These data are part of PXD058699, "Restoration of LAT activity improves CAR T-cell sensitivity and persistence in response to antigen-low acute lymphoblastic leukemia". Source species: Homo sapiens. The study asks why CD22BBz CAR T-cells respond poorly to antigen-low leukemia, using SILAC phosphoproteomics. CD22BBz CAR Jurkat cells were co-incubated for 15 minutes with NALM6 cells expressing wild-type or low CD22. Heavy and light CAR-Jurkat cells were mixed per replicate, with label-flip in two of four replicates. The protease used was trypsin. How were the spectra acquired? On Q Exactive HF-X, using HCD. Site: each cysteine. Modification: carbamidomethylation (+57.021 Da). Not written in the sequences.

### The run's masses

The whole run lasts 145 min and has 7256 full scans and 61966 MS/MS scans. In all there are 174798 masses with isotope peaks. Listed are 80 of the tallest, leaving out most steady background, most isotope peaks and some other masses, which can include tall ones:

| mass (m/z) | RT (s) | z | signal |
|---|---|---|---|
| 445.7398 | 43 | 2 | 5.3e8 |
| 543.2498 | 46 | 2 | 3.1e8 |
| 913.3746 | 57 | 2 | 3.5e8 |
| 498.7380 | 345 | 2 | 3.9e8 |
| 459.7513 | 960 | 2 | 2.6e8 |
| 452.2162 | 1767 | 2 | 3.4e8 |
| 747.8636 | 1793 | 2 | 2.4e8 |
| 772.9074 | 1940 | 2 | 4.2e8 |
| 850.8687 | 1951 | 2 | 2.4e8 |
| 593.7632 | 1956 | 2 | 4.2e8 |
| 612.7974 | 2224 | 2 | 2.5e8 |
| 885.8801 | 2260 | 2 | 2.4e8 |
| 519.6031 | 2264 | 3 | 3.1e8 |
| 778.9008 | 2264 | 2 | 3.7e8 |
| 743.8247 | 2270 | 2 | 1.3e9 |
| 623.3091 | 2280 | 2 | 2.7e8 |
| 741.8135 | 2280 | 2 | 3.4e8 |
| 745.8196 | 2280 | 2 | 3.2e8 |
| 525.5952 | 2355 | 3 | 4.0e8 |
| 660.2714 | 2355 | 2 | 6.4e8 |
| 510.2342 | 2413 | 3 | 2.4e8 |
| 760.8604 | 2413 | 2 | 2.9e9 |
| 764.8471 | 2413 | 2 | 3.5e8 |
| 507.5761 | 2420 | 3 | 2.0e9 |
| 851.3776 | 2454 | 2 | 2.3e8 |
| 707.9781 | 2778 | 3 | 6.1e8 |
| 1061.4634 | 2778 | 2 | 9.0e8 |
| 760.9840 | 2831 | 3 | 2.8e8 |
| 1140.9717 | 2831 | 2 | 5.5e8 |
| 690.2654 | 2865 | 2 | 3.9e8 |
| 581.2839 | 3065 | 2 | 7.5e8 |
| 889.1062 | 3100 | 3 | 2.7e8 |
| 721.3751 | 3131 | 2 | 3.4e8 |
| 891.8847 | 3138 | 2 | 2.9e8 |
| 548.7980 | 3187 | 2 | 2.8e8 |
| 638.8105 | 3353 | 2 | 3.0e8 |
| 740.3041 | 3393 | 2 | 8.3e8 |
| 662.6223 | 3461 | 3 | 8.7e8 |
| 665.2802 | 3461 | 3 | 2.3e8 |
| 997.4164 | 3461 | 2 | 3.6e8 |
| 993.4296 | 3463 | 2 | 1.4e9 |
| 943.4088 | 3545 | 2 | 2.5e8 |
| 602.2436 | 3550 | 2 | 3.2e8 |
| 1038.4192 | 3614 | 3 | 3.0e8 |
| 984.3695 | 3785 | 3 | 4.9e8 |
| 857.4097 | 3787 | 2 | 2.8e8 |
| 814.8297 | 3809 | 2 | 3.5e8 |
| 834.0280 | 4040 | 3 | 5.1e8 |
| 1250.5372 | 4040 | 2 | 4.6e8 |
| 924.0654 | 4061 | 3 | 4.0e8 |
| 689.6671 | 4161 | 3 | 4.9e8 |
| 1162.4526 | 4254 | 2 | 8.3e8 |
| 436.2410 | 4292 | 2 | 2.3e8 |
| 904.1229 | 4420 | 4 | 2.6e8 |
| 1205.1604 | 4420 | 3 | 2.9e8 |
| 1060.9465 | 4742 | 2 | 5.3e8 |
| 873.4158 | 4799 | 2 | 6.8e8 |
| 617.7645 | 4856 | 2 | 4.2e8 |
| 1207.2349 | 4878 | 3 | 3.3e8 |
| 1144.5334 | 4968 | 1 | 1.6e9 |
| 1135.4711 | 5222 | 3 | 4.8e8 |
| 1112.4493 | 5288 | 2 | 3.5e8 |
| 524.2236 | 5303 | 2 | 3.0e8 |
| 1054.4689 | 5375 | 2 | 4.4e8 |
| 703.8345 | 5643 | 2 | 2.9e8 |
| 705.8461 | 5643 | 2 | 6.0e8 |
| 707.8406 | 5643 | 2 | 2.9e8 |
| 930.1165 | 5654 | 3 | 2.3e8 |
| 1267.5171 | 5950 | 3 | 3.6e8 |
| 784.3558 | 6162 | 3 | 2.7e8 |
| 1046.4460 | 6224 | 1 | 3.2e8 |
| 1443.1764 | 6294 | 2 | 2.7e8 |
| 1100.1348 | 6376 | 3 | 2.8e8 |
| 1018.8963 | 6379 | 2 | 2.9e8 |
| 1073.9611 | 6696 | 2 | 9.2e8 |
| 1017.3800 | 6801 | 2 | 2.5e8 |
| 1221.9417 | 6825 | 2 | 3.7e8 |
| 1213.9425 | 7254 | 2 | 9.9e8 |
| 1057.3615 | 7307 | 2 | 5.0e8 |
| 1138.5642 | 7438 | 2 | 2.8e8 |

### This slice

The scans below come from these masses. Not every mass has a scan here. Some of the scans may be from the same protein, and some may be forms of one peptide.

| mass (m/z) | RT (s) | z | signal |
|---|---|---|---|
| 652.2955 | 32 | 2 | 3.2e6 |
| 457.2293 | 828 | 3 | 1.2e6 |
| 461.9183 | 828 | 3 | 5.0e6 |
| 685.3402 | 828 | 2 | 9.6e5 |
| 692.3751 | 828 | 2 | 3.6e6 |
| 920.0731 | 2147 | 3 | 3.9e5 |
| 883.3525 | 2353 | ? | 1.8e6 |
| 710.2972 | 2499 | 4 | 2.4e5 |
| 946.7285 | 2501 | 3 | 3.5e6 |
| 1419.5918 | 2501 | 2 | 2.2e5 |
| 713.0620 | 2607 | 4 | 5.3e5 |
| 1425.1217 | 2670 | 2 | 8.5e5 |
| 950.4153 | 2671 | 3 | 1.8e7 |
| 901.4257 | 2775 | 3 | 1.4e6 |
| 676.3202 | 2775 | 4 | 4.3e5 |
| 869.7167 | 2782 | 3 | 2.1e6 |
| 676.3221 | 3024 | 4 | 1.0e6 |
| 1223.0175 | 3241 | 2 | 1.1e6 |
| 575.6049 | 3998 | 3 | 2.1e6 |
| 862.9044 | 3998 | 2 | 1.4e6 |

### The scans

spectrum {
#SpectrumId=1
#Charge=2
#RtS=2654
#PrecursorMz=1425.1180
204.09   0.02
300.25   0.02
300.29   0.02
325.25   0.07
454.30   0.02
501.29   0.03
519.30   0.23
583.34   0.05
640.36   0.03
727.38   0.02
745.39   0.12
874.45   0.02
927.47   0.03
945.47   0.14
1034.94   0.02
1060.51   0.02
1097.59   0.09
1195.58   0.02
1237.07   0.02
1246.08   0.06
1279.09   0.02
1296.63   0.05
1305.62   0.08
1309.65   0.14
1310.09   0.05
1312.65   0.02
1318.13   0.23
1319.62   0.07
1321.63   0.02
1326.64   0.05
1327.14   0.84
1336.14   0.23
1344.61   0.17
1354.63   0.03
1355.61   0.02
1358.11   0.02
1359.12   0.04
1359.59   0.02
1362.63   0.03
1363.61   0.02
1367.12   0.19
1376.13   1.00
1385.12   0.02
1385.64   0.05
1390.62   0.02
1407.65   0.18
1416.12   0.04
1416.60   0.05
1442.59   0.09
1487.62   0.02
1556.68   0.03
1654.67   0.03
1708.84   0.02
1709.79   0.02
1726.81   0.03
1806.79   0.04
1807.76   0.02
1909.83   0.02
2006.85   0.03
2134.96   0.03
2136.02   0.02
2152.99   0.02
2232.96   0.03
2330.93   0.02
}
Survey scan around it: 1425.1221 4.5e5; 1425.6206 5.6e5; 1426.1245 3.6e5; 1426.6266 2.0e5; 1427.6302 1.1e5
Call: R[Label:13C(6)]R[Label:13C(6)]EEGPPPPS[Phospho]PDGASS[Phospho]DAEPEPPSGR[Label:13C(6)] (tentative, 55%) or R[Label:13C(6)]R[Label:13C(6)]EEGPPPPS[Phospho]PDGAS[Phospho]SDAEPEPPSGR[Label:13C(6)] (speculative, 30%)
Peak labels (first sequence): 325.25 (b(2)+) | 454.30 (b(3)+) | 501.29 (y(5)-H2O+) | 519.30 (y(5)+) | 583.34 (b(4)+) | 640.36 (b(5)+) | 727.38 (y(7)-H2O+) | 745.39 (y(7)+) | 874.45 (y(8)+) | 927.47 (y(9)-H2O+) | 945.47 (y(9)+) | 1060.51 (y(10)+) | 1097.59 (b(10)-H3PO4+) | 1195.58 (b(10)+) | 1344.61 (y(14)-H3PO4+) | 1376.13 (parent-H3PO4++) | 1390.62 (b(12)-NH3+) | 1407.65 (b(12)+) | 1416.12 (parent-H2O++) | 1416.60 (parent-NH3++) | 1442.59 (y(14)+) | 1556.68 (y(16)-H3PO4+) | 1654.67 (y(16)+) | 1806.79 (b(17)-H3PO4+) | 2006.85 (b(19)-H3PO4+) | 2232.96 (b(21)-H3PO4+) | 2330.93 (b(21)+)

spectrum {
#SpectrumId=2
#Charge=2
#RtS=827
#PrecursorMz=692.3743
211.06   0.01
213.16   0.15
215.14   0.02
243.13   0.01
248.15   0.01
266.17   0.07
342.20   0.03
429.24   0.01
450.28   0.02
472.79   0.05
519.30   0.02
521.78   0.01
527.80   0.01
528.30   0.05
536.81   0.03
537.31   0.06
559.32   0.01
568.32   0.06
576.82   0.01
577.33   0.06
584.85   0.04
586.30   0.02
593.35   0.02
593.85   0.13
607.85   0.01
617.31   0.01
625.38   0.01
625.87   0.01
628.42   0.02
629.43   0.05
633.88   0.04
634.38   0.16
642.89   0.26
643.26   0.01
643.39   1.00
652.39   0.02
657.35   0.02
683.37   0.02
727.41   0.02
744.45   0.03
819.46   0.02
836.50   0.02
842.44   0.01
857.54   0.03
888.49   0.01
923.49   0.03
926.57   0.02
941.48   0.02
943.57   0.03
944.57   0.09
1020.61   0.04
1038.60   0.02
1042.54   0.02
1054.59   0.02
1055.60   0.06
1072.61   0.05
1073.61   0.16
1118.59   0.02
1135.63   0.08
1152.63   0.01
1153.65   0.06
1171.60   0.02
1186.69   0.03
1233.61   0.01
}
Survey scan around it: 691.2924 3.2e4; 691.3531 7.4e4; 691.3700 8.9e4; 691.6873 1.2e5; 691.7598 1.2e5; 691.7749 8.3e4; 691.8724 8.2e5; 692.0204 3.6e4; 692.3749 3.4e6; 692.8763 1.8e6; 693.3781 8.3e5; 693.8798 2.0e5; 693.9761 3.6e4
Call: VLESLDR[Label:13C(6)]S[Phospho]K[Label:2H(4)]DK[Label:2H(4)] (firm, 99%)
Peak labels: 213.16 (b(2)+) | 215.14 (internal LE-CO) | 243.13 (internal LE) | 248.15 (y(2)-H2O+) | 266.17 (y(2)+) | 342.20 (b(3)+) | 429.24 (b(4)+) | 472.79 (y(8)-H3PO4++) | 521.78 (y(8)++) | 537.31 (y(9)-H3PO4++) | 568.32 (b(10)-H3PO4++) | 586.30 (y(9)++) | 593.85 (y(10)-H3PO4++) | 617.31 (b(10)++) | 629.43 (y(5)-H3PO4+) | 643.39 (parent-H3PO4++) | 657.35 (b(6)+) | 683.37 (parent-H2O++) | 727.41 (y(5)+) | 744.45 (y(6)-H3PO4+) | 819.46 (b(7)+) | 842.44 (y(6)+) | 857.54 (y(7)-H3PO4+) | 888.49 (b(8)-H3PO4+) | 944.57 (y(8)-H3PO4+) | 1020.61 (b(9)-H3PO4+) | 1042.54 (y(8)+) | 1073.61 (y(9)-H3PO4+) | 1118.59 (b(9)+) | 1135.63 (b(10)-H3PO4+) | 1171.60 (y(9)+) | 1186.69 (y(10)-H3PO4+) | 1233.61 (b(10)+)

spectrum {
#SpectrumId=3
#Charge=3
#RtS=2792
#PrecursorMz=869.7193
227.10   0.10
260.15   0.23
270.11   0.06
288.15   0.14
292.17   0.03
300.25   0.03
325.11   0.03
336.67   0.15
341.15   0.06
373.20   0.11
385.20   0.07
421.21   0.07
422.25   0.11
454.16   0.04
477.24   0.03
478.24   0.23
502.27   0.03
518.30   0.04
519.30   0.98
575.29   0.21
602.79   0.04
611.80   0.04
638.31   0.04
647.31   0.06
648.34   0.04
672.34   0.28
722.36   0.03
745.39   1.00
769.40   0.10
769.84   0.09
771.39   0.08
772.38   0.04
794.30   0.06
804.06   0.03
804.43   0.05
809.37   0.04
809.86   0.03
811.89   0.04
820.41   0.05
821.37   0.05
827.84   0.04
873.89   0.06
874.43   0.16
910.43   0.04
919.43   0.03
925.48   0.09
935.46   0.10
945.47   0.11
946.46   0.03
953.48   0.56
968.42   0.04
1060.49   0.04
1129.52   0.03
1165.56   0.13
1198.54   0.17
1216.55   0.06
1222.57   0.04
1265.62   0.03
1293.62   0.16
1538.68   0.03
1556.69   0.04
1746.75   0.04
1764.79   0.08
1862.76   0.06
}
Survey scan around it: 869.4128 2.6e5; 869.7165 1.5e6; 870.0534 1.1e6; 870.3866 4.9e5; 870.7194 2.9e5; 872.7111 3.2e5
Call: R[Label:13C(6)]EEGPPPPSPDGASS[Phospho]DAEPEPPSGR[Label:13C(6)] (good, 85%) or R[Label:13C(6)]EEGPPPPSPDGAS[Phospho]SDAEPEPPSGR[Label:13C(6)] (speculative, 15%)
Peak labels (first sequence): 227.10 (internal EP) | 260.15 (y(5)++) | 270.11 (internal PDG) | 288.15 (b(5)++) | 292.17 (b(2)+) | 336.67 (b(6)++) | 341.15 (internal PDGA) | 373.20 (y(7)++) | 385.20 (b(7)++) | 421.21 (b(3)+) | 422.25 (y(4)+) | 477.24 (b(9)++) | 478.24 (b(4)+) | 502.27 (y(5)-NH3+) | 519.30 (y(5)+) | 575.29 (b(5)+) | 602.79 (b(12)-H2O++) | 611.80 (b(12)++) | 638.31 (b(13)-H2O++) | 647.31 (b(13)++) | 648.34 (y(6)+) | 672.34 (b(6)+) | 745.39 (y(7)+) | 769.40 (b(7)+) | 827.84 (y(16)++) | 874.43 (y(8)+) | 919.43 (y(19)-H3PO4++) | 925.48 (a(9)+) | 935.46 (b(9)-H2O+) | 945.47 (y(9)+) | 953.48 (b(9)+) | 968.42 (y(19)++) | 1060.49 (y(10)+) | 1129.52 (y(11)-H3PO4+) | 1165.56 (b(11)+) | 1216.55 (y(12)-H3PO4+) | 1222.57 (b(12)+) | 1265.62 (a(13)+) | 1293.62 (b(13)+) | 1556.69 (y(16)-H3PO4+) | 1764.79 (b(18)-H3PO4+) | 1862.76 (b(18)+)

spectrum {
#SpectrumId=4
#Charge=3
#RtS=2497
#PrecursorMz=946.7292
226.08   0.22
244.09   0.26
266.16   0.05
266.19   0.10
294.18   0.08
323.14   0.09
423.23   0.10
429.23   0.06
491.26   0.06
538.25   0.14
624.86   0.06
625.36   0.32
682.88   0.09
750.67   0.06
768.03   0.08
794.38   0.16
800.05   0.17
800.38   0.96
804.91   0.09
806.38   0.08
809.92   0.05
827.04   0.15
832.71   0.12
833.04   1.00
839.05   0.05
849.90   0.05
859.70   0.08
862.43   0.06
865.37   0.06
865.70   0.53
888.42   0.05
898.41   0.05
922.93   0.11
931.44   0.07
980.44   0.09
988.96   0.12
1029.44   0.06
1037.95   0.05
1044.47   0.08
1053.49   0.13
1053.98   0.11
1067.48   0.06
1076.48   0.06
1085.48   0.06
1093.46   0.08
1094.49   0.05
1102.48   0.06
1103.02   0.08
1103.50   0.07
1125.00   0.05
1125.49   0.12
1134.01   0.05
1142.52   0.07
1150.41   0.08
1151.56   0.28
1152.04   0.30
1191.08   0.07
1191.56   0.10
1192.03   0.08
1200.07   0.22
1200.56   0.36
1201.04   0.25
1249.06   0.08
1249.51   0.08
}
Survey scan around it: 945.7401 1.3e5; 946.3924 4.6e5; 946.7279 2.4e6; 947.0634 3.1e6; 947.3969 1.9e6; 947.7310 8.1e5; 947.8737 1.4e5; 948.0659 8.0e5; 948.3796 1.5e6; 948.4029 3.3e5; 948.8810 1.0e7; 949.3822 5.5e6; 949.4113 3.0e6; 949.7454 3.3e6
Call: ENPPVEDS[Phospho]S[Phospho]DEDDK[Label:2H(4)]R[Label:13C(6)]NQGNLYDK[Label:2H(4)] (firm, 99%)
Peak labels: 226.08 (b(2)-H2O+) | 244.09 (b(2)+) | 266.16 (y(2)+) | 323.14 (b(3)-H2O+) | 429.23 (y(3)+) | 625.36 (y(10)++) | 682.88 (y(11)++) | 804.91 (y(13)++) | 862.43 (y(14)++) | 865.70 (y(21)+++) | 980.44 (y(16)-H3PO4++) | 1037.95 (y(17)-H3PO4++) | 1102.48 (y(18)-H3PO4++) | 1249.06 (y(21)-H3PO4++) | 1249.51 (y(20)++)

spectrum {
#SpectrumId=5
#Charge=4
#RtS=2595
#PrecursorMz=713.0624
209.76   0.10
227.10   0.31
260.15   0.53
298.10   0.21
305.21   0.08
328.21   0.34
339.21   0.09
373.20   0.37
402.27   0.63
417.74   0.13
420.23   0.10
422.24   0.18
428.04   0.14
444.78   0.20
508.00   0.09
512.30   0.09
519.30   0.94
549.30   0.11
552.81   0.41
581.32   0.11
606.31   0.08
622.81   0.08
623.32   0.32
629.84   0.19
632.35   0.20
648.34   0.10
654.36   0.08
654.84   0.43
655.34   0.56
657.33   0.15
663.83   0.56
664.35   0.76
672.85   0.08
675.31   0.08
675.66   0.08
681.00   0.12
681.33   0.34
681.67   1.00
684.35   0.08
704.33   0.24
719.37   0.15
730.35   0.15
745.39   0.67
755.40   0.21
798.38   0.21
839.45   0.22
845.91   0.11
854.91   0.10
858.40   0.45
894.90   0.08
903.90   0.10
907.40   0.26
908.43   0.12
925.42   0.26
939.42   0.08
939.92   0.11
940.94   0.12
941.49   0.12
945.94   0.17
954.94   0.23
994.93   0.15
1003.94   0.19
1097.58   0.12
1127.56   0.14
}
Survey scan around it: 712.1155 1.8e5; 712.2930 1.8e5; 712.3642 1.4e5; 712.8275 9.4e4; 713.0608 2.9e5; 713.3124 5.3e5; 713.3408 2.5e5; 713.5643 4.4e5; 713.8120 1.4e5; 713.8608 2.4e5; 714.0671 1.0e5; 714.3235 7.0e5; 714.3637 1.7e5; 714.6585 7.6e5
Against scan 3, the neutral mass is about 242.08 Da heavier. Recurring here: scan 3's y(4)+, y(5)+, y(5)++, y(6)+, y(7)+ and y(7)++.
Call: R[Label:13C(6)]R[Label:13C(6)]EEGPPPPS[Phospho]PDGAS[Phospho]SDAEPEPPSGR[Label:13C(6)] (tentative, 50%) or R[Label:13C(6)]R[Label:13C(6)]EEGPPPPS[Phospho]PDGASS[Phospho]DAEPEPPSGR[Label:13C(6)] (speculative, 35%)
Peak labels (first sequence): 260.15 (y(5)++) | 373.20 (y(7)++) | 417.74 (b(7)++) | 422.24 (y(4)+) | 519.30 (y(5)+) | 549.30 (b(10)-H3PO4++) | 648.34 (y(6)+) | 655.34 (b(12)-H3PO4++) | 704.33 (b(12)++) | 719.37 (b(14)-H3PO4++) | 745.39 (y(7)+) | 903.90 (b(17)-H3PO4++) | 1003.94 (b(19)-H3PO4++) | 1097.58 (b(10)-H3PO4+)

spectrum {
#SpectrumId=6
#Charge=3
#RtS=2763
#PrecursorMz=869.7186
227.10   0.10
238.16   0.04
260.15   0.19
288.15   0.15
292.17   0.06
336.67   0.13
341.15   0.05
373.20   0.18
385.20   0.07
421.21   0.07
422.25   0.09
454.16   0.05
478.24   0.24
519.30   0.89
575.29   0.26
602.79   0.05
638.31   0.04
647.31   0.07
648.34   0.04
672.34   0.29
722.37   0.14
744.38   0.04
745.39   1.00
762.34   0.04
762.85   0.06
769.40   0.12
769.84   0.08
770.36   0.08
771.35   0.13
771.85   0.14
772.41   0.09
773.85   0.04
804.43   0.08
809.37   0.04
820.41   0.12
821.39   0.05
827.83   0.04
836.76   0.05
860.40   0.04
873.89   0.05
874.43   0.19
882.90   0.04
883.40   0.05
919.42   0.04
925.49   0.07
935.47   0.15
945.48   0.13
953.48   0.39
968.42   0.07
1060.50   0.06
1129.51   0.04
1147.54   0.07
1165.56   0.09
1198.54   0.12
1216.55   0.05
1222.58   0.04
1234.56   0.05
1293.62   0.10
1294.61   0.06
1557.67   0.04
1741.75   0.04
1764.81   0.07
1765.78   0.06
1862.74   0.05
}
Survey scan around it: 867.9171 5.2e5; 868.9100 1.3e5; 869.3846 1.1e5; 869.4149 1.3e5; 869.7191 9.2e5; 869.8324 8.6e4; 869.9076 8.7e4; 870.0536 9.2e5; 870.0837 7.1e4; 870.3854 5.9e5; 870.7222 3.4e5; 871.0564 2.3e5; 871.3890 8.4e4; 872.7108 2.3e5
Same precursor as scan 3 and at about the same time. A modification may sit on another residue here, which would move the fragments between the two sites. Recurring here: scan 3's y(5)++, y(6)+, y(7)+, y(7)++, y(8)+, y(9)+, y(10)+ and y(16)++.
Call: R[Label:13C(6)]EEGPPPPSPDGAS[Phospho]SDAEPEPPSGR[Label:13C(6)] (fair, 65%) or R[Label:13C(6)]EEGPPPPSPDGASS[Phospho]DAEPEPPSGR[Label:13C(6)] (speculative, 30%)
Peak labels (first sequence): 227.10 (internal EP) | 238.16 (y(2)+) | 260.15 (y(5)++) | 288.15 (b(5)++) | 292.17 (b(2)+) | 336.67 (b(6)++) | 341.15 (internal PDGA) | 373.20 (y(7)++) | 385.20 (b(7)++) | 421.21 (b(3)+) | 422.25 (y(4)+) | 478.24 (b(4)+) | 519.30 (y(5)+) | 575.29 (b(5)+) | 602.79 (b(12)-H2O++) | 638.31 (b(13)-H2O++) | 647.31 (b(13)++) | 648.34 (y(6)+) | 672.34 (b(6)+) | 745.39 (y(7)+) | 769.40 (b(7)+) | 827.83 (y(16)++) | 874.43 (y(8)+) | 882.90 (b(18)-H3PO4++) | 883.40 (b(18)-H3PO4++ iso1) | 919.42 (y(19)-H3PO4++) | 935.47 (b(9)-H2O+) | 945.48 (y(9)+) | 953.48 (b(9)+) | 1060.50 (y(10)+) | 1147.54 (y(11)+) | 1165.56 (b(11)+) | 1216.55 (y(12)-H3PO4+) | 1222.58 (b(12)+) | 1293.62 (b(13)+) | 1862.74 (b(18)+)

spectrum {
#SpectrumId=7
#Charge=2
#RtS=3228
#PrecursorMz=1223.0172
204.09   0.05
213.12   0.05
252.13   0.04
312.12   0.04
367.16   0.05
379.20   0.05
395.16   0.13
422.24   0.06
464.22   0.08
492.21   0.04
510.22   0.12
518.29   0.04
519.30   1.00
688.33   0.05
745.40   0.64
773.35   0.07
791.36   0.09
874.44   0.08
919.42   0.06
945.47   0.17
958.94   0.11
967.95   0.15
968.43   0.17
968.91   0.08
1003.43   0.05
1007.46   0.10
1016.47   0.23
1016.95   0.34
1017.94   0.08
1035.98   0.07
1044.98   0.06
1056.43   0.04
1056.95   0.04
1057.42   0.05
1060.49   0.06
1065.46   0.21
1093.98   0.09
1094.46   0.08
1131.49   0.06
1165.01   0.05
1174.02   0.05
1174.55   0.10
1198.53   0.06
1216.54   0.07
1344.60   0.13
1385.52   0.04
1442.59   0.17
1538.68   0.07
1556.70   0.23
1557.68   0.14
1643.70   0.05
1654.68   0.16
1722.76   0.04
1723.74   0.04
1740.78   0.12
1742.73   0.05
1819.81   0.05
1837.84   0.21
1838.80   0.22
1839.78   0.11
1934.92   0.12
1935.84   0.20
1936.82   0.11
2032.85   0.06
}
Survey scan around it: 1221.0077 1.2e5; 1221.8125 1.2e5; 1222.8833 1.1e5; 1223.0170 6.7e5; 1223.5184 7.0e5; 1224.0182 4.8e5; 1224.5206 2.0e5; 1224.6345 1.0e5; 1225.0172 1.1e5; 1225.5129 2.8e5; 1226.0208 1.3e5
Compared with scan 3, this peptide measures about 162.12 Da lighter. The peaks in common include scan 3's y(4)+, y(5)+, y(7)+, y(8)+, y(9)+ and y(10)+. Moved by the same mass: that scan's b(6)+ to 510.22 (b(5)+ here), b(9)+ to 791.36 (b(8)+ here), b(11)+ to 1003.43 (b(10)+ here), b(13)+ to 1131.49 (b(12)+ here).
Call: EEGPPPPSPDGASS[Phospho]DAEPEPPSGR[Label:13C(6)] (tentative, 55%) or EEGPPPPSPDGAS[Phospho]SDAEPEPPSGR[Label:13C(6)] (tentative, 45%)
Peak labels (first sequence): 252.13 (internal GPP) | 379.20 (internal PPPS) | 395.16 (b(4)-H2O+) | 422.24 (y(4)+) | 492.21 (b(5)-H2O+) | 510.22 (b(5)+) | 519.30 (y(5)+) | 745.40 (y(7)+) | 773.35 (b(8)-H2O+) | 791.36 (b(8)+) | 874.44 (y(8)+) | 919.42 (y(19)-H3PO4++) | 945.47 (y(9)+) | 967.95 (y(20)-H3PO4++) | 1003.43 (b(10)+) | 1016.47 (y(21)-H3PO4++) | 1016.95 (y(20)++) | 1044.98 (y(22)-H3PO4++) | 1056.95 (y(21)-NH3++) | 1060.49 (y(10)+) | 1065.46 (y(21)++) | 1093.98 (y(22)++) | 1131.49 (b(12)+) | 1174.02 (parent-H3PO4++) | 1216.54 (y(12)-H3PO4+) | 1344.60 (y(14)-H3PO4+) | 1385.52 (b(14)+) | 1442.59 (y(14)+) | 1556.70 (y(16)-H3PO4+) | 1643.70 (y(17)-H3PO4+) | 1654.68 (y(16)+) | 1740.78 (y(18)-H3PO4+) | 1837.84 (y(19)-H3PO4+) | 2032.85 (y(20)+)

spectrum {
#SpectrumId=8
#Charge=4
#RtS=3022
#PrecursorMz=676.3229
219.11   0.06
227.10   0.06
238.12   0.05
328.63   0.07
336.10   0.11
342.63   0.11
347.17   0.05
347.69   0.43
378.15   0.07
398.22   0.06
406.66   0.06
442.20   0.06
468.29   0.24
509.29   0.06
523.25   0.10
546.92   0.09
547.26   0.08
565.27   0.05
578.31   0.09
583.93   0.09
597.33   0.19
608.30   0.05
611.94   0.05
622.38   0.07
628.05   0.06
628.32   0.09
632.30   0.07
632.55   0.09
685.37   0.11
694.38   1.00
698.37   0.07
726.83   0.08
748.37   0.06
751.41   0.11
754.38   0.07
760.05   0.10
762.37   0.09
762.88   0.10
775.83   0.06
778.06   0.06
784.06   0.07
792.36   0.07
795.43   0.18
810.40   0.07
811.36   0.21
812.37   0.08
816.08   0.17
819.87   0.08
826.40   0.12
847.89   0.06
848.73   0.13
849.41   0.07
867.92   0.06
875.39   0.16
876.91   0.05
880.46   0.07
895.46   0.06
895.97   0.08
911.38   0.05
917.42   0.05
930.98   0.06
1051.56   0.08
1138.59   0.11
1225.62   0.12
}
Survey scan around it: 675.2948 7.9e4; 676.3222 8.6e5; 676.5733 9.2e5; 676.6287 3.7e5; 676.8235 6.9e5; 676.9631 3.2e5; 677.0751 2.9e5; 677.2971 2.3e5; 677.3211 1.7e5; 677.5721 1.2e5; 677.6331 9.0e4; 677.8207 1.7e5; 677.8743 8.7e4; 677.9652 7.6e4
Call: SAPAS[Phospho]PNHAGVLSAHSSGAQTPESLSR[Label:13C(6)] (tentative, 45%) or S[Phospho]APASPNHAGVLSAHSSGAQTPESLSR[Label:13C(6)] (tentative, 40%)
Peak labels (first sequence): 227.10 (internal PE) | 238.12 (b(3)-H2O+) | 336.10 (internal PAS[Phospho]) | 347.69 (y(6)++) | 398.22 (y(7)++) | 468.29 (y(4)+) | 578.31 (y(17)+++) | 597.33 (y(5)+) | 694.38 (y(6)+) | 795.43 (y(7)+) | 812.37 (b(25)+++) | 848.73 (y(25)+++) | 895.46 (y(18)++) | 930.98 (y(19)++) | 1051.56 (y(10)+) | 1138.59 (y(11)+) | 1225.62 (y(12)+)

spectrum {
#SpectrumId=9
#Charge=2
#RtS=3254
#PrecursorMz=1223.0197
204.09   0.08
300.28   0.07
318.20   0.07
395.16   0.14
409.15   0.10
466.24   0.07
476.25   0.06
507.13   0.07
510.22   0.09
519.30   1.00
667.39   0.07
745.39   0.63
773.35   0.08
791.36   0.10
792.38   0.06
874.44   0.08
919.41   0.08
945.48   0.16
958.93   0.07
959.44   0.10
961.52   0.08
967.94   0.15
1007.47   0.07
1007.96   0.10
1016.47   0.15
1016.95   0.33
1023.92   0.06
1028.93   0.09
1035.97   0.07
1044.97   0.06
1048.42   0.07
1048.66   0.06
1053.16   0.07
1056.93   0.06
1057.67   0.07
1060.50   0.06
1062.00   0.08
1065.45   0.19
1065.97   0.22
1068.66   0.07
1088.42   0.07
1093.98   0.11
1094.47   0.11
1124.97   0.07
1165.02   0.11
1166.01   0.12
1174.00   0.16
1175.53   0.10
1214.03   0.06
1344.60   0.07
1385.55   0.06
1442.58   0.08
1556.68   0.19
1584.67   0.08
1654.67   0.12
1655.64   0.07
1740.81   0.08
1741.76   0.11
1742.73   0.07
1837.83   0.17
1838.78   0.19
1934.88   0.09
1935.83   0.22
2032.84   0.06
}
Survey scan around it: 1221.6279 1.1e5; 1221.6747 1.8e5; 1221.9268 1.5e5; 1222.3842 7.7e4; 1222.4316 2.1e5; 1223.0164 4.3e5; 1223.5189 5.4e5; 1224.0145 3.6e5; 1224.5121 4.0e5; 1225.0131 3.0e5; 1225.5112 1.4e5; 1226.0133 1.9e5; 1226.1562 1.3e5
Compared with scan 3, this peptide measures about 162.11 Da lighter. The peaks in common include scan 3's y(5)+, y(7)+, y(8)+, y(9)+ and y(10)+. Shifted by that mass: scan 3's b(6)+ to 510.22 (b(5)+ here), b(9)+ to 791.36 (b(8)+ here).
Call: EEGPPPPSPDGASS[Phospho]DAEPEPPSGR[Label:13C(6)] (tentative, 55%) or EEGPPPPSPDGAS[Phospho]SDAEPEPPSGR[Label:13C(6)] (speculative, 35%)
Peak labels (first sequence): 395.16 (b(4)-H2O+) | 476.25 (internal PPPPS) | 510.22 (b(5)+) | 519.30 (y(5)+) | 745.39 (y(7)+) | 773.35 (b(8)-H2O+) | 791.36 (b(8)+) | 874.44 (y(8)+) | 919.41 (y(19)-H3PO4++) | 945.48 (y(9)+) | 967.94 (y(20)-H3PO4++) | 1016.47 (y(21)-H3PO4++) | 1016.95 (y(20)++) | 1044.97 (y(22)-H3PO4++) | 1056.93 (y(21)-NH3++) | 1060.50 (y(10)+) | 1065.45 (y(21)++) | 1093.98 (y(22)++) | 1214.03 (parent-H2O++) | 1344.60 (y(14)-H3PO4+) | 1385.55 (y(13)+) | 1442.58 (y(14)+) | 1556.68 (y(16)-H3PO4+) | 1654.67 (y(16)+) | 1740.81 (y(18)-H3PO4+) | 1837.83 (y(19)-H3PO4+) | 1838.78 (y(18)+) | 1934.88 (y(20)-H3PO4+) | 1935.83 (y(19)+) | 2032.84 (y(20)+)

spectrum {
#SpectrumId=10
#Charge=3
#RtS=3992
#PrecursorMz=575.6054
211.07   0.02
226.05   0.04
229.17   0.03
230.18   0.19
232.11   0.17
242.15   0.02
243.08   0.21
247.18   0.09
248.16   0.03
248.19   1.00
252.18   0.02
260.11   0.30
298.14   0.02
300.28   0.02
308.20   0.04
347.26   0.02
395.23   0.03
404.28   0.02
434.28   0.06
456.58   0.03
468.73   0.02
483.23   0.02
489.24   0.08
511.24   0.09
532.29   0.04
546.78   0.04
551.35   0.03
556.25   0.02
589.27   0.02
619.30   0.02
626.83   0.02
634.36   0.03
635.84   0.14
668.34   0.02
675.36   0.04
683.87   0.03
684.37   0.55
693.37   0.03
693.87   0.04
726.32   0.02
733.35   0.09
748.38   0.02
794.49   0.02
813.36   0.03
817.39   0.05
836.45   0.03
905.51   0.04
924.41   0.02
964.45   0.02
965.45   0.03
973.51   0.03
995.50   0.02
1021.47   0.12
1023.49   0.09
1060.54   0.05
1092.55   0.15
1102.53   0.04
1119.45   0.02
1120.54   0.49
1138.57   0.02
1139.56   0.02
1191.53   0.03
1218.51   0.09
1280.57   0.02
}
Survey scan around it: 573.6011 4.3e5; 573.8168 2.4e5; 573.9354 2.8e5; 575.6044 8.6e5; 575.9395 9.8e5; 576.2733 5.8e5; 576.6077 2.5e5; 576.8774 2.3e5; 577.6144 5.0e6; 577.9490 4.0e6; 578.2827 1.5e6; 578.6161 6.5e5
Call: VCPPLSHSES[Phospho]FGVPK[Label:2H(4)] (tentative, 60%) or VCPPLSHS[Phospho]ESFGVPK[Label:2H(4)] (speculative, 30%) or VCPPLS[Phospho]HSESFGVPK[Label:2H(4)] (speculative, 10%)
Peak labels (first sequence): 230.18 (y(2)-H2O+) | 232.11 (a(2)+) | 248.19 (y(2)+) | 260.11 (b(2)+) | 308.20 (internal PPL) | 347.26 (y(3)+) | 395.23 (internal PPLS) | 404.28 (y(4)+) | 489.24 (y(13)+++) | 532.29 (internal PPLSH) | 551.35 (y(5)+) | 635.84 (y(12)-H3PO4++) | 684.37 (y(13)-H3PO4++) | 733.35 (y(13)++) | 973.51 (y(9)-H3PO4+) | 1060.54 (y(10)-H3PO4+) | 1280.57 (b(12)-H3PO4+)

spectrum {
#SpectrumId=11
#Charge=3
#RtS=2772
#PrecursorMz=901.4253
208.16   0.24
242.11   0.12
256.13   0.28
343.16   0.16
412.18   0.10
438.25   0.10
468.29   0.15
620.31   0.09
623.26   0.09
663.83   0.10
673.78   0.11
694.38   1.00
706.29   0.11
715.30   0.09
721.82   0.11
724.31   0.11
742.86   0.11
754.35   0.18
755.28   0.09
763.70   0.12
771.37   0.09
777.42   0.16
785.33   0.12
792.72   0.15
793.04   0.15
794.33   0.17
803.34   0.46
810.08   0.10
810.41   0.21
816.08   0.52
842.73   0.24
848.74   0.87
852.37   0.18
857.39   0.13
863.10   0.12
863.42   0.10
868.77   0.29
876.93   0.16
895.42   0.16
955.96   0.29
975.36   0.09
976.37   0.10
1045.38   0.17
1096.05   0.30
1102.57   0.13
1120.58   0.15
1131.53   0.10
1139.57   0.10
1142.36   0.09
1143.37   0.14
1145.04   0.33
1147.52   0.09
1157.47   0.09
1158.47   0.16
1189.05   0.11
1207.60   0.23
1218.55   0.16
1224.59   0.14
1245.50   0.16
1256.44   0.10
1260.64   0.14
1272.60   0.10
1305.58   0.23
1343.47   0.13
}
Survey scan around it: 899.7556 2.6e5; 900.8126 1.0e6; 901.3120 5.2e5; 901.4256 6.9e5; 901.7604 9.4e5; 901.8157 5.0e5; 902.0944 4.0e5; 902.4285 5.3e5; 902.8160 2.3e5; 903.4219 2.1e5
Call: SAPASPNHAGVLSAHSSGAQT[Phospho]PESLSR[Label:13C(6)] (firm, 99%)
Peak labels: 256.13 (b(3)+) | 468.29 (y(4)+) | 694.38 (y(6)+) | 721.82 (y(13)++) | 742.86 (b(16)++) | 777.42 (y(7)-H3PO4+) | 848.74 (y(25)+++) | 857.39 (y(16)++) | 868.77 (parent-H3PO4+++) | 895.42 (parent-H2O+++) | 955.96 (b(21)-H3PO4++) | 1096.05 (y(22)-H3PO4++) | 1102.57 (b(12)+) | 1120.58 (y(11)-H3PO4+) | 1131.53 (y(10)+) | 1139.57 (y(23)-H3PO4++) | 1145.04 (y(22)++) | 1207.60 (y(12)-H3PO4+) | 1218.55 (y(11)+) | 1260.64 (b(14)+) | 1272.60 (y(25)++) | 1305.58 (y(12)+)

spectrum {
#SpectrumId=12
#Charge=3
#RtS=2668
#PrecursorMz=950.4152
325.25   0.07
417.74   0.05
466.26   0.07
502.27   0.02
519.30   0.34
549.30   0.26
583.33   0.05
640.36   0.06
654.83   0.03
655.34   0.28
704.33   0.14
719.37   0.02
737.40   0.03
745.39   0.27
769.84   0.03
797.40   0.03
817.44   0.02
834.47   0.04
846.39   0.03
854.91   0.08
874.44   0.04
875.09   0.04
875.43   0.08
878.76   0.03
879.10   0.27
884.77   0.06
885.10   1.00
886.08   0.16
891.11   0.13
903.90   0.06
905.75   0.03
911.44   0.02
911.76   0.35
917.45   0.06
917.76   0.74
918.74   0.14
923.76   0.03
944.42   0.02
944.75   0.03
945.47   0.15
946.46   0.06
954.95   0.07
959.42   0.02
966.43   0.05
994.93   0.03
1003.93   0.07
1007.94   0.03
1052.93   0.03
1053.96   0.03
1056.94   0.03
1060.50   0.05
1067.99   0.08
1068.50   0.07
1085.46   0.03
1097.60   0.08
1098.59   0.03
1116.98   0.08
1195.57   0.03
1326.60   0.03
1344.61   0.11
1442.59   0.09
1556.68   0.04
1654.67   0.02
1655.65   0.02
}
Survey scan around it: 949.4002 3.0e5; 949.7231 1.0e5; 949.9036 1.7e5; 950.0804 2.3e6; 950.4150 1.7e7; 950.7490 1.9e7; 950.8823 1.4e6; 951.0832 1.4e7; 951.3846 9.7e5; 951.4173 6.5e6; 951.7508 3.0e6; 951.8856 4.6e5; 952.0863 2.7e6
Compared with scan 3, the neutral mass is about 242.09 Da heavier. Recurring here: scan 3's y(5)+, y(7)+, y(8)+, y(9)+ and y(10)+. Shifted by that mass: scan 3's b(9)+ to 1195.57 (b(10)+ here).
Call: R[Label:13C(6)]R[Label:13C(6)]EEGPPPPS[Phospho]PDGASS[Phospho]DAEPEPPSGR[Label:13C(6)] (tentative, 60%) or R[Label:13C(6)]R[Label:13C(6)]EEGPPPPS[Phospho]PDGAS[Phospho]SDAEPEPPSGR[Label:13C(6)] (speculative, 35%)
Peak labels (first sequence): 325.25 (b(2)+) | 417.74 (b(7)++) | 466.26 (b(8)++) | 502.27 (y(5)-NH3+) | 519.30 (y(5)+) | 549.30 (b(10)-H3PO4++) | 583.33 (b(4)+) | 640.36 (b(5)+) | 655.34 (b(12)-H3PO4++) | 704.33 (b(12)++) | 719.37 (b(14)-H3PO4++) | 737.40 (b(6)+) | 745.39 (y(7)+) | 817.44 (b(7)-NH3+) | 834.47 (b(7)+) | 846.39 (b(16)-H3PO4++) | 874.44 (y(8)+) | 903.90 (b(17)-H3PO4++) | 917.76 (parent-H3PO4+++) | 944.42 (parent-H2O+++) | 944.75 (parent-NH3+++) | 945.47 (y(9)+) | 1003.93 (b(19)-H3PO4++) | 1007.94 (y(20)-H3PO4++) | 1052.93 (b(19)++) | 1060.50 (y(10)+) | 1097.60 (b(10)-H3PO4+) | 1116.98 (b(21)-H3PO4++) | 1195.57 (b(10)+) | 1344.61 (y(14)-H3PO4+) | 1442.59 (y(14)+) | 1556.68 (y(16)-H3PO4+) | 1654.67 (y(16)+)

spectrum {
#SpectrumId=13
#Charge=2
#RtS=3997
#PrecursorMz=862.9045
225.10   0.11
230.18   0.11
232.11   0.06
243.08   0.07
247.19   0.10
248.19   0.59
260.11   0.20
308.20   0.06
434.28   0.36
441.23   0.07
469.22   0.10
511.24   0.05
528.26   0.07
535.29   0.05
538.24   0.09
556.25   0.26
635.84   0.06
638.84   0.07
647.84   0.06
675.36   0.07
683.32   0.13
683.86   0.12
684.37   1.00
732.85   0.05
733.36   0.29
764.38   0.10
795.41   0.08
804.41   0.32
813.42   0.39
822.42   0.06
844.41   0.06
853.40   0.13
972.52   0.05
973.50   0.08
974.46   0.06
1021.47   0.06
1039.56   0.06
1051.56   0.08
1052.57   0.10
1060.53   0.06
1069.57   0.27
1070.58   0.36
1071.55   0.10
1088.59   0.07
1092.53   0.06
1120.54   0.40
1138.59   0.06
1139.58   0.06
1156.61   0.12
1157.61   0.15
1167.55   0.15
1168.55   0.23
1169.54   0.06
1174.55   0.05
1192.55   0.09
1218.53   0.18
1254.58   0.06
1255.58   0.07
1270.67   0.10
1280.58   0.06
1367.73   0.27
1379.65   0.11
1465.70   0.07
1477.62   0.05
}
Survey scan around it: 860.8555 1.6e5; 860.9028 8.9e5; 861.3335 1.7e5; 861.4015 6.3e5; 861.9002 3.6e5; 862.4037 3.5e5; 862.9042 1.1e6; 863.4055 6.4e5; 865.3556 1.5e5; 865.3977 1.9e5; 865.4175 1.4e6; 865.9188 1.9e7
Call: VCPPLSHS[Phospho]ESFGVPK[Label:2H(4)] (tentative, 55%) or VCPPLS[Phospho]HSESFGVPK[Label:2H(4)] (speculative, 20%) or VCPPLSHSES[Phospho]FGVPK[Label:2H(4)] (speculative, 20%)
Peak labels (first sequence): 230.18 (y(2)-H2O+) | 232.11 (a(2)+) | 248.19 (y(2)+) | 260.11 (b(2)+) | 308.20 (internal PPL) | 635.84 (y(12)-H3PO4++) | 684.37 (y(13)-H3PO4++) | 733.36 (y(13)++) | 764.38 (y(14)-H3PO4++) | 973.50 (y(9)-H3PO4+) | 1060.53 (y(10)-H3PO4+) | 1254.58 (y(11)-NH3+) | 1255.58 (y(11)-NH3+ iso1) | 1270.67 (y(12)-H3PO4+) | 1280.58 (b(12)-H3PO4+) | 1367.73 (y(13)-H3PO4+) | 1379.65 (b(13)-H3PO4+) | 1465.70 (y(13)+) | 1477.62 (b(13)+)

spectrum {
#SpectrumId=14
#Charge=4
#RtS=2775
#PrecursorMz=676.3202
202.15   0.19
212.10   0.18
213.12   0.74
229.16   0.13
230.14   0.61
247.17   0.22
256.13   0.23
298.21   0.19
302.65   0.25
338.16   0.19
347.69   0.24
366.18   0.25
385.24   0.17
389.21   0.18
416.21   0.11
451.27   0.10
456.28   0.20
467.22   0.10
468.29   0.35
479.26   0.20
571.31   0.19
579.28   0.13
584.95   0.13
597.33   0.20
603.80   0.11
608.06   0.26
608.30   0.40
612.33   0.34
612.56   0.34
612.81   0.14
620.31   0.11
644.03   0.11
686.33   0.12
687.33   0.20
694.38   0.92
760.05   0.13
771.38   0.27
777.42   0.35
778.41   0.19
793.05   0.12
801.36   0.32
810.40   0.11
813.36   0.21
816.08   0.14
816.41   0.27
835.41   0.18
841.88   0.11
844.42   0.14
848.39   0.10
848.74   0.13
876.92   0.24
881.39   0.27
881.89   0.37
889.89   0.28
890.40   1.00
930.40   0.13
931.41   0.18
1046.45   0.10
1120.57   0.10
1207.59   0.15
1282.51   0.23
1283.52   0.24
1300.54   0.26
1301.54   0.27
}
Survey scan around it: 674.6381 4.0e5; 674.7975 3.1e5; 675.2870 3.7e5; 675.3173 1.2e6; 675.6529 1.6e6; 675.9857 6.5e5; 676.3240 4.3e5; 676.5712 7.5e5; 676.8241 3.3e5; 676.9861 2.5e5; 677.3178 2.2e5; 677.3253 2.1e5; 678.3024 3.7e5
Same neutral mass as scan 11, in a different charge state and at about the same time. The peaks in common include scan 11's b(3)+, y(4)+, y(6)+ and y(25)+++.
Call: SAPASPNHAGVLSAHSSGAQT[Phospho]PESLSR[Label:13C(6)] (good, 85%)
Peak labels: 256.13 (b(3)+) | 347.69 (y(6)++) | 389.21 (y(7)-H3PO4++) | 451.27 (y(4)-NH3+) | 467.22 (internal PASPN) | 468.29 (y(4)+) | 597.33 (y(5)+) | 694.38 (y(6)+) | 777.42 (y(7)-H3PO4+) | 848.39 (y(16)-H2O++) | 848.74 (y(25)+++) | 1120.57 (y(11)-H3PO4+) | 1207.59 (y(12)-H3PO4+)

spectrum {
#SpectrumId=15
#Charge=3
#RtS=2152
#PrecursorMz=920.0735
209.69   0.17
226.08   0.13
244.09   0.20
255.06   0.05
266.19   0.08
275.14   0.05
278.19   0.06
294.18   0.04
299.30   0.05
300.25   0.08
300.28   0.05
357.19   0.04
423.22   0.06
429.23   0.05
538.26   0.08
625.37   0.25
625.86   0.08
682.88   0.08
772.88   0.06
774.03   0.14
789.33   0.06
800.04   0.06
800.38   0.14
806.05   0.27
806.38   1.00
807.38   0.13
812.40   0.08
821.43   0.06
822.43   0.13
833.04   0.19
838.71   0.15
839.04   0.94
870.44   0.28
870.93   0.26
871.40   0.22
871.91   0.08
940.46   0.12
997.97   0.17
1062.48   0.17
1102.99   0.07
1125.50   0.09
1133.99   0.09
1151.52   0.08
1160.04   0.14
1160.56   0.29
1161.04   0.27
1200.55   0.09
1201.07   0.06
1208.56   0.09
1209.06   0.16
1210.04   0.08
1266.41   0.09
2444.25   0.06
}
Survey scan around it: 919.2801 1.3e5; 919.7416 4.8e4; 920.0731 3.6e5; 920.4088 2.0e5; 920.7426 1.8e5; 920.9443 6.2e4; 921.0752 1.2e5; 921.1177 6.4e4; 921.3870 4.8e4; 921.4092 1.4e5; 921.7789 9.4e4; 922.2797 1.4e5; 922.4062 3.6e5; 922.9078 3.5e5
Call: ENPPVEDS[Phospho]SDEDDK[Label:2H(4)]R[Label:13C(6)]NQGNLYDK[Label:2H(4)] (tentative, 50%) or ENPPVEDSS[Phospho]DEDDK[Label:2H(4)]R[Label:13C(6)]NQGNLYDK[Label:2H(4)] (tentative, 40%)
Peak labels (first sequence): 226.08 (b(2)-H2O+) | 244.09 (b(2)+) | 294.18 (internal PPV) | 357.19 (y(6)++) | 423.22 (internal PPVE) | 429.23 (y(3)+) | 538.26 (internal PPVED) | 625.37 (y(10)++) | 682.88 (y(11)++) | 839.04 (y(21)+++) | 940.46 (y(16)-H3PO4++) | 997.97 (y(17)-H3PO4++) | 1062.48 (y(18)-H3PO4++) | 1160.56 (y(20)-H3PO4++) | 1200.55 (y(20)-H2O++) | 1209.06 (y(21)-H3PO4++)

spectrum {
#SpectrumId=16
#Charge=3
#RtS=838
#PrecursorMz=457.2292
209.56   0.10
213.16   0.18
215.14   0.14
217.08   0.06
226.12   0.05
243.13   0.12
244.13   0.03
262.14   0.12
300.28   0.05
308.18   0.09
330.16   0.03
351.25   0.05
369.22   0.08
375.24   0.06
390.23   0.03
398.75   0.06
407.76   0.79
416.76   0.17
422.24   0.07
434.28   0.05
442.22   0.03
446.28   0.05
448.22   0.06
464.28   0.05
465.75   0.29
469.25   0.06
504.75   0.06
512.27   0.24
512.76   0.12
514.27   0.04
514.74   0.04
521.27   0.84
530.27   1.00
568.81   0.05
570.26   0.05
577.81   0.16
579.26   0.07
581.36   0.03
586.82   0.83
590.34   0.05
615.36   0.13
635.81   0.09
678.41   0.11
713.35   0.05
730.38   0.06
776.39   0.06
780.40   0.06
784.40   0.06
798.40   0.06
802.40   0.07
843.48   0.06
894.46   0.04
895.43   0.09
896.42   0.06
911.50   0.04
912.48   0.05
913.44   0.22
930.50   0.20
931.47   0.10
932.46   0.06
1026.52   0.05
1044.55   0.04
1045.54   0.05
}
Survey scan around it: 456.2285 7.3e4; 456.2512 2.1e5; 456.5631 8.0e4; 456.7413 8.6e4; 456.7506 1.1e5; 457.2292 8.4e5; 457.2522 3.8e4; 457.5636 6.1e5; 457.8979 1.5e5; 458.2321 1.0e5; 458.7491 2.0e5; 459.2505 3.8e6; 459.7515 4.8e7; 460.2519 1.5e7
Relative to scan 2, this peptide measures about 14.07 Da lighter. The peaks in common include that scan's b(2)+. Moved by the same mass, divided by the ion's charge: scan 2's y(8)++ to 514.74, y(9)++ to 579.26.
Call: VLESLDRS[Phospho]KDK (firm, 99%)
Peak labels: 213.16 (b(2)+) | 215.14 (internal LE-CO) | 217.08 (internal ES) | 243.13 (internal LE) | 262.14 (y(2)+) | 308.18 (y(5)-H3PO4++) | 330.16 (internal LES) | 390.23 (y(3)+) | 422.24 (y(7)-H3PO4++) | 465.75 (y(8)-H3PO4++) | 514.74 (y(8)++) | 530.27 (y(9)-H3PO4++) | 570.26 (y(9)-H2O++) | 579.26 (y(9)++) | 586.82 (y(10)-H3PO4++) | 615.36 (y(5)-H3PO4+) | 635.81 (y(10)++) | 730.38 (y(6)-H3PO4+) | 930.50 (y(8)-H3PO4+)

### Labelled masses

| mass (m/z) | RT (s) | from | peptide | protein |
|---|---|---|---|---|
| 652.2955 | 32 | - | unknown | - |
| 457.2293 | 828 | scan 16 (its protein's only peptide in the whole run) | VLESLDRS[Phospho]KDK | BRI3BP (rests on one peptide) |
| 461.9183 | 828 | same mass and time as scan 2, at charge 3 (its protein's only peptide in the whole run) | VLESLDR[Label:13C(6)]S[Phospho]K[Label:2H(4)]DK[Label:2H(4)] | BRI3BP (rests on one peptide) |
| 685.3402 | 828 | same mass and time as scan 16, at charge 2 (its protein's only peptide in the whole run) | VLESLDRS[Phospho]KDK | BRI3BP (rests on one peptide) |
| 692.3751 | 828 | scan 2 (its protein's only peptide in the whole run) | VLESLDR[Label:13C(6)]S[Phospho]K[Label:2H(4)]DK[Label:2H(4)] | BRI3BP (rests on one peptide) |
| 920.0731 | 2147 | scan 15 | ENPPVEDS[Phospho]SDEDDK[Label:2H(4)]R[Label:13C(6)]NQGNLYDK[Label:2H(4)] (site uncertain) | STT3B |
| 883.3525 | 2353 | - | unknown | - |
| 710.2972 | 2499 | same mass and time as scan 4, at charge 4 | ENPPVEDS[Phospho]S[Phospho]DEDDK[Label:2H(4)]R[Label:13C(6)]NQGNLYDK[Label:2H(4)] | STT3B |
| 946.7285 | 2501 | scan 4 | ENPPVEDS[Phospho]S[Phospho]DEDDK[Label:2H(4)]R[Label:13C(6)]NQGNLYDK[Label:2H(4)] | STT3B |
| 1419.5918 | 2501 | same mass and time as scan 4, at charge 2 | ENPPVEDS[Phospho]S[Phospho]DEDDK[Label:2H(4)]R[Label:13C(6)]NQGNLYDK[Label:2H(4)] | STT3B |
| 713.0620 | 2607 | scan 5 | R[Label:13C(6)]R[Label:13C(6)]EEGPPPPS[Phospho]PDGAS[Phospho]SDAEPEPPSGR[Label:13C(6)] (site uncertain) | SMC4 |
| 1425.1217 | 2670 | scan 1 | R[Label:13C(6)]R[Label:13C(6)]EEGPPPPS[Phospho]PDGASS[Phospho]DAEPEPPSGR[Label:13C(6)] (site uncertain) | SMC4 |
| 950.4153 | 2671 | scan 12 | R[Label:13C(6)]R[Label:13C(6)]EEGPPPPS[Phospho]PDGASS[Phospho]DAEPEPPSGR[Label:13C(6)] (site uncertain) | SMC4 |
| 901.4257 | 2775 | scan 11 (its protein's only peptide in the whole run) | SAPASPNHAGVLSAHSSGAQT[Phospho]PESLSR[Label:13C(6)] | FOXK2 (rests on one peptide) |
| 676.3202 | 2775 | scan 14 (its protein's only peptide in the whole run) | SAPASPNHAGVLSAHSSGAQT[Phospho]PESLSR[Label:13C(6)] | FOXK2 (rests on one peptide) |
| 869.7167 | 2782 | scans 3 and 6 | R[Label:13C(6)]EEGPPPPSPDGASS[Phospho]DAEPEPPSGR[Label:13C(6)] (site uncertain) | SMC4 |
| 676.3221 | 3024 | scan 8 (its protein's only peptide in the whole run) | SAPAS[Phospho]PNHAGVLSAHSSGAQTPESLSR[Label:13C(6)] (site uncertain) | FOXK2 (rests on one peptide) |
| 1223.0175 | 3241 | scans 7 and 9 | EEGPPPPSPDGASS[Phospho]DAEPEPPSGR[Label:13C(6)] (site uncertain) | SMC4 |
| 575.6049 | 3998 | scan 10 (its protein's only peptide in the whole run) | VCPPLSHSES[Phospho]FGVPK[Label:2H(4)] (site uncertain) | DGKD (rests on one peptide) |
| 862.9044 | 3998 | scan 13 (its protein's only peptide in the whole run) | VCPPLSHS[Phospho]ESFGVPK[Label:2H(4)] (site uncertain) | DGKD (rests on one peptide) |

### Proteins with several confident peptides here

- Scans 1, 3, 5, 6, 7, 9 and 12: 3 peptides of Structural maintenance of chromosomes protein 4 (SMC4, Q9NTJ3). These scans cover residues 13-38 of its 1288 residues.